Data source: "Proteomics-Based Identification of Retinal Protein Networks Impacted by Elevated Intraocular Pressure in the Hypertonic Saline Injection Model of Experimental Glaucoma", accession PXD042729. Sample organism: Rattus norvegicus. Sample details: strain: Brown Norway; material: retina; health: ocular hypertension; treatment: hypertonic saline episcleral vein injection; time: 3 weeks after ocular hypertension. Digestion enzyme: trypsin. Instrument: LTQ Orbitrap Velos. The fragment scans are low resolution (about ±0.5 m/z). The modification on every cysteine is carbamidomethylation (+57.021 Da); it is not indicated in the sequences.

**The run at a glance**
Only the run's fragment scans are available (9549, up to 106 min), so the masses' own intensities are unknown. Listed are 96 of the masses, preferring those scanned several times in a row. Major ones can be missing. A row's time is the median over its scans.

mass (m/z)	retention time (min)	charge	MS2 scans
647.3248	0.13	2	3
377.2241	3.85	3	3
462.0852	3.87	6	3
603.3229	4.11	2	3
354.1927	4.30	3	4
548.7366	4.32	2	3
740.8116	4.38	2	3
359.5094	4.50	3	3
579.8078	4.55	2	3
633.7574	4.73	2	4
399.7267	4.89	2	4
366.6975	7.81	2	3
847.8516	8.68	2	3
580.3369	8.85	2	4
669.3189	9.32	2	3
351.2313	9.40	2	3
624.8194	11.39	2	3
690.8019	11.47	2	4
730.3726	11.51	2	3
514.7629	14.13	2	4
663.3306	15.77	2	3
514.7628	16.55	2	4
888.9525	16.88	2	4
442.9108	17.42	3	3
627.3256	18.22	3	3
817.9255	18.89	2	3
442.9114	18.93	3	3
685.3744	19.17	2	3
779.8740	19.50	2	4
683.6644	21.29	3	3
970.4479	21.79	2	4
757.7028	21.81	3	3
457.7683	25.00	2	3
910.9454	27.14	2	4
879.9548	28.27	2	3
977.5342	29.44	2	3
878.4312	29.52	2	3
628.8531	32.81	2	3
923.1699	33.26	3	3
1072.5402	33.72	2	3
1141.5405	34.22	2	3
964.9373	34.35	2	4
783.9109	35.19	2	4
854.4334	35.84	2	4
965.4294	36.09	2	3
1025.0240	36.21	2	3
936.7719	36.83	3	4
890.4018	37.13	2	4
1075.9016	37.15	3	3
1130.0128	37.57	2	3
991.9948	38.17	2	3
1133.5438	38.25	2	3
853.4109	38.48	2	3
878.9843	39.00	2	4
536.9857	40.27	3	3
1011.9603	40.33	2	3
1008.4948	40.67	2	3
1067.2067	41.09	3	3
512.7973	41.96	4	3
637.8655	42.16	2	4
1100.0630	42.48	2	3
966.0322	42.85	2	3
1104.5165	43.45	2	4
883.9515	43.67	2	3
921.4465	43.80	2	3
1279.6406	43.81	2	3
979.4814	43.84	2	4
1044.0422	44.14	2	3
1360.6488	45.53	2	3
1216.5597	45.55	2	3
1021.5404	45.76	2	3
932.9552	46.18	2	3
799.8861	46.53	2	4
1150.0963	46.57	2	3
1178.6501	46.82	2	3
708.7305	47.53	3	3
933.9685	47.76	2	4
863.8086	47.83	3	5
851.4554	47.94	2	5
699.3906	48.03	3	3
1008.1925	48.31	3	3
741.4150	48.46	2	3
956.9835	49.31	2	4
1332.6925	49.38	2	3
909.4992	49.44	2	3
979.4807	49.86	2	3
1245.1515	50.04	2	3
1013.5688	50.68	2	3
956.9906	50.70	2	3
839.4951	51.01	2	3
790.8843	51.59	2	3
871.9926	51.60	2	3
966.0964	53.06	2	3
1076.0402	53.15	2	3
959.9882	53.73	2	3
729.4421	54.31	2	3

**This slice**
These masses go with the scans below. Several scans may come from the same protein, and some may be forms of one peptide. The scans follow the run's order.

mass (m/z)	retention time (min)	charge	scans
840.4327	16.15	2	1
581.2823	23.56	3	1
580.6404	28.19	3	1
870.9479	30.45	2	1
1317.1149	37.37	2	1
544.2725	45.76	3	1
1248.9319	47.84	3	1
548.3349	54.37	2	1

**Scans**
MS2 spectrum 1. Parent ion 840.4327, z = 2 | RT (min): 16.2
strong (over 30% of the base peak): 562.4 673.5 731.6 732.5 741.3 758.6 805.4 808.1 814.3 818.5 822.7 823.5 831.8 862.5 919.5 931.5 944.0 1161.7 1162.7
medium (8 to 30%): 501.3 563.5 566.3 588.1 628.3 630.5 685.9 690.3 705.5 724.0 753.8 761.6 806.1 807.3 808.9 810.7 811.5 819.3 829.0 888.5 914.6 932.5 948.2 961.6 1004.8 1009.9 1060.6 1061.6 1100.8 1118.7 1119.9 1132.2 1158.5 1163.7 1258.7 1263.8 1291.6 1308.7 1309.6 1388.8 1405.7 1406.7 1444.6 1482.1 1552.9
Interpretation: AQATFTEIKQSAEQK (99%)
Ions assigned: 741.3 [y13²⁺] | 818.5 [y7] | 1161.7 [y10] | 931.5 [y8] | 831.8 [prec-H2O²⁺] | 1162.7 [y10 13C] | 805.4 [y14²⁺] | 562.4 [y5] | 862.5 [b8] | 1308.7 [y11] | 1405.7 [b13] | 1309.6 [y11 13C] | 1060.6 [y9] | 819.3 [y7 13C] | 690.3 [y6] | 932.5 [y8 13C] | 563.5 [y5 13C] | 705.5 [y12²⁺] | 1118.7 [b10] | 501.3 [b5-H2O] | 914.6 [y8-NH3] | 1388.8 [b13-NH3] | 1258.7 [b12-H2O] | 1406.7 [b13 13C] | 1119.9 [b10 13C]

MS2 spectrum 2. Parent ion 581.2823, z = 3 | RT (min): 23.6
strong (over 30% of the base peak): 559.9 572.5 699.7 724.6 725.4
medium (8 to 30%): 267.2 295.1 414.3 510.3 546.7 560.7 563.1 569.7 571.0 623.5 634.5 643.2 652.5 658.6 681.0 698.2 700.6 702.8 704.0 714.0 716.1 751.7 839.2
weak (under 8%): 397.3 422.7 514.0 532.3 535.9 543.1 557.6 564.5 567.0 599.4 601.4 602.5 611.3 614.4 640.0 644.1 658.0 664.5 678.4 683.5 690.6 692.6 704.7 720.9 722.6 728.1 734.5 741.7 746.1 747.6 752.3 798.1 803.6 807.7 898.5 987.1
Interpretation: FFSDCKIQN(+0.98)GAQGIR (80%); else FFSDCKIQNGAQ(+0.98)GIR (20%)
Ions assigned under the best match: 724.6 [y13²⁺] | 699.7 [b12²⁺] | 681.0 [y12²⁺] | 295.1 [b2] | 267.2 [a2] | 623.5 [y11²⁺] | 601.4 [y6] | 514.0 [b8²⁺] | 422.7 [y8²⁺] | 898.5 [b7]

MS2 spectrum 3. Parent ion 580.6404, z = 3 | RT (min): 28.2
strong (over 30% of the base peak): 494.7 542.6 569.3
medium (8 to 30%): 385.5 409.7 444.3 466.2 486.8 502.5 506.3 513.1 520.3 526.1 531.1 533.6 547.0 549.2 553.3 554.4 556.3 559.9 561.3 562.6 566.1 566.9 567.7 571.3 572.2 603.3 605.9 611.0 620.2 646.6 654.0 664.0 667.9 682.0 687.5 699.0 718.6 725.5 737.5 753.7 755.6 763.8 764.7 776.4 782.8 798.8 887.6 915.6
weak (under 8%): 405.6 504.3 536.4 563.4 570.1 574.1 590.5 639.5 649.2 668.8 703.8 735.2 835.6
Interpretation: DREGFFTNGLTLGGKK (90%)
Ions assigned: 569.3 [b10²⁺] | 494.7 [y10²⁺] | 542.6 [y15³⁺] | 603.3 [y6] | 444.3 [y9²⁺] | 502.5 [y5] | 887.6 [y9]

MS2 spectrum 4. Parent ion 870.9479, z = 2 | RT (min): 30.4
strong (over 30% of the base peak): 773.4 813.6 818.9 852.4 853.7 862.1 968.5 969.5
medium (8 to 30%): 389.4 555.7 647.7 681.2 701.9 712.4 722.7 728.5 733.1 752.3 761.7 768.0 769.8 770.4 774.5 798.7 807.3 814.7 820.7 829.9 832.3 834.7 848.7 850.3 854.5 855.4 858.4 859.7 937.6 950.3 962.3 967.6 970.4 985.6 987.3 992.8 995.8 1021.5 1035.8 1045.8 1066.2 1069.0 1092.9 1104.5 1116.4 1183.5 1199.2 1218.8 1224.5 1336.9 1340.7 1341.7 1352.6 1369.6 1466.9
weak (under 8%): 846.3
Interpretation: DREGFFTN(+0.98)GLTLGGKK (60%)
Ions assigned: 853.7 [b7] | 773.4 [y8] | 968.5 [b8] | 813.6 [y15²⁺] | 969.5 [b8 13C] | 862.1 [prec-H2O²⁺] | 854.5 [b7 13C] | 1352.6 [b12] | 950.3 [b8-H2O] | 1466.9 [b14] | 1341.7 [y13 13C] | 1340.7 [y13] | 389.4 [y4] | 752.3 [b6] | 774.5 [y8 13C]

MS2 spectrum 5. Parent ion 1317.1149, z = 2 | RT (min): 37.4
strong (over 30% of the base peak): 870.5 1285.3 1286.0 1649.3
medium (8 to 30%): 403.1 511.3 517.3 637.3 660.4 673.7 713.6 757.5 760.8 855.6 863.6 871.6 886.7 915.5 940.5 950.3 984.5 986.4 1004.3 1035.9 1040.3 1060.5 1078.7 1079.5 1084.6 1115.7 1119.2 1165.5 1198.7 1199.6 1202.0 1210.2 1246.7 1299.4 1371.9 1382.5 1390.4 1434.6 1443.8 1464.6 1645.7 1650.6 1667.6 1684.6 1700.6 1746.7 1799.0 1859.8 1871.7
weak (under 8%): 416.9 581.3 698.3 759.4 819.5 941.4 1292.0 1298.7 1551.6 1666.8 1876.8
Interpretation: SEM(+15.99)DETQIQLAGDDVDLPEDLRK (90%)
Ions assigned: 870.5 [y7] | 1199.6 [y10] | 757.5 [y6] | 1434.6 [b13] | 1084.6 [y9] | 950.3 [b8] | 871.6 [y7 13C] | 1859.8 [b17-NH3] | 660.4 [y5] | 1746.7 [b16-NH3] | 1060.5 [b9-H2O] | 1667.6 [y15-NH3 13C] | 819.5 [b7-H2O] | 1876.8 [b17] | 1666.8 [y15-NH3]

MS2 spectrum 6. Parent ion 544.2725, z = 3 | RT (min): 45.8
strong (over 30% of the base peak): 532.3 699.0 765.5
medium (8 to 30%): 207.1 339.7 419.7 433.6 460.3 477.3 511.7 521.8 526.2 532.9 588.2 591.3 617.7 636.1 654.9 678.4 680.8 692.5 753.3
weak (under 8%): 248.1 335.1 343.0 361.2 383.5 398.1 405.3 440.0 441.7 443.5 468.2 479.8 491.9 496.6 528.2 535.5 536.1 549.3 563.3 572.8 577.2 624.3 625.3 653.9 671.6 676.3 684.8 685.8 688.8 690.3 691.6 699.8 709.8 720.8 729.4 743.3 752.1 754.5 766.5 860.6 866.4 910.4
Interpretation: SFYPEEISSMVLTK (99%)
Ions assigned: 699.0 [y12²⁺] | 765.5 [y7] | 433.6 [b7²⁺] | 753.3 [b6] | 692.5 [b12²⁺] | 678.4 [y6] | 617.7 [y11²⁺] | 339.7 [y6²⁺] | 511.7 [b9-H2O²⁺] | 591.3 [y5] | 460.3 [y4] | 477.3 [b8²⁺] | 207.1 [a2] | 636.1 [b11²⁺] | 440.0 [y8²⁺] | 398.1 [b3] | 766.5 [y7 13C] | 866.4 [b7] | 361.2 [y3] | 624.3 [b5]

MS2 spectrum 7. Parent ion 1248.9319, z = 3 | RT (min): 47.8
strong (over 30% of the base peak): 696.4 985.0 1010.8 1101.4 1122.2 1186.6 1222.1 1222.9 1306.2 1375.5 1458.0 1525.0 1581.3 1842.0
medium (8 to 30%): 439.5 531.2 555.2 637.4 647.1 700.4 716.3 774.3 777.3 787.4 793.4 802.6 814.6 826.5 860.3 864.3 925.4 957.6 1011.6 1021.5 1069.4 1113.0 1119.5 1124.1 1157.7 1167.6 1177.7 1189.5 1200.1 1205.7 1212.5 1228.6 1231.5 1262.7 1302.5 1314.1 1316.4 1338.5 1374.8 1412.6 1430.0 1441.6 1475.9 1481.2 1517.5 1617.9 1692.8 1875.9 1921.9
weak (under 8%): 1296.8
Interpretation: VCNPIISGLYQ(+0.98)GAGAPGAGGFGAQAPKGGSGSGPTIEEVD (35%); else VCN(+0.98)PIISGLYQGAGAPGAGGFGAQAPKGGSGSGPTIEEVD (20%); else VCNPIISGLYQGAGAPGAGGFGAQ(+0.98)APKGGSGSGPTIEEVD (10%)
Ions assigned under the best match: 1525.0 [y34²⁺] | 1122.2 [y25²⁺] | 1581.3 [y35²⁺] | 1842.0 [b20] | 1481.2 [y33²⁺] | 1228.6 [b11-H2O] | 1374.8 [b13] | 802.6 [y7] | 1157.7 [y26²⁺] | 1412.6 [y15-NH3]

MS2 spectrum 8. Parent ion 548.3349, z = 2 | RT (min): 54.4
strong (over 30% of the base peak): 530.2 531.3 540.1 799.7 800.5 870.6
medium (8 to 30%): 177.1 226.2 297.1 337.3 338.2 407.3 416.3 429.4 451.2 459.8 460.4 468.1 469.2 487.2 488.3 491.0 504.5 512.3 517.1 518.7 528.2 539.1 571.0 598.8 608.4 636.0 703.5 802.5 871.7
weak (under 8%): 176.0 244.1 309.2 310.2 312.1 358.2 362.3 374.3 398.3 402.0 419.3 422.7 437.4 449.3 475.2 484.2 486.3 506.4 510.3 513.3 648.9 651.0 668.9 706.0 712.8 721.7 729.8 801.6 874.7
Interpretation: unidentified

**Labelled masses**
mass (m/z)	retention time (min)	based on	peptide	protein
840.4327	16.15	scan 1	AQATFTEIKQSAEQK	Cplx4
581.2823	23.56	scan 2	FFSDCKIQN(+0.98)GAQGIR (site uncertain)	Hnrnph1
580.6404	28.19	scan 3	DREGFFTNGLTLGGKK	Pfn2
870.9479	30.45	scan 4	DREGFFTN(+0.98)GLTLGGKK (uncertain)	Pfn2, if the peptide is right
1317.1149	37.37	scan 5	SEM(+15.99)DETQIQLAGDDVDLPEDLRK	Cplx4
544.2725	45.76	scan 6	SFYPEEISSMVLTK	Hspa1b
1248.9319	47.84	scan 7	VCNPIISGLYQ(+0.98)GAGAPGAGGFGAQAPKGGSGSGPTIEEVD (only a guess)	Hspa1b, if the peptide is right
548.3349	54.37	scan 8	unassigned	-

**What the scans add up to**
- Scans 1 and 5: 2 peptides of Complexin 4 (Cplx4, D3ZM85). These scans cover residues 86-108 and 142-156 of its 160 residues.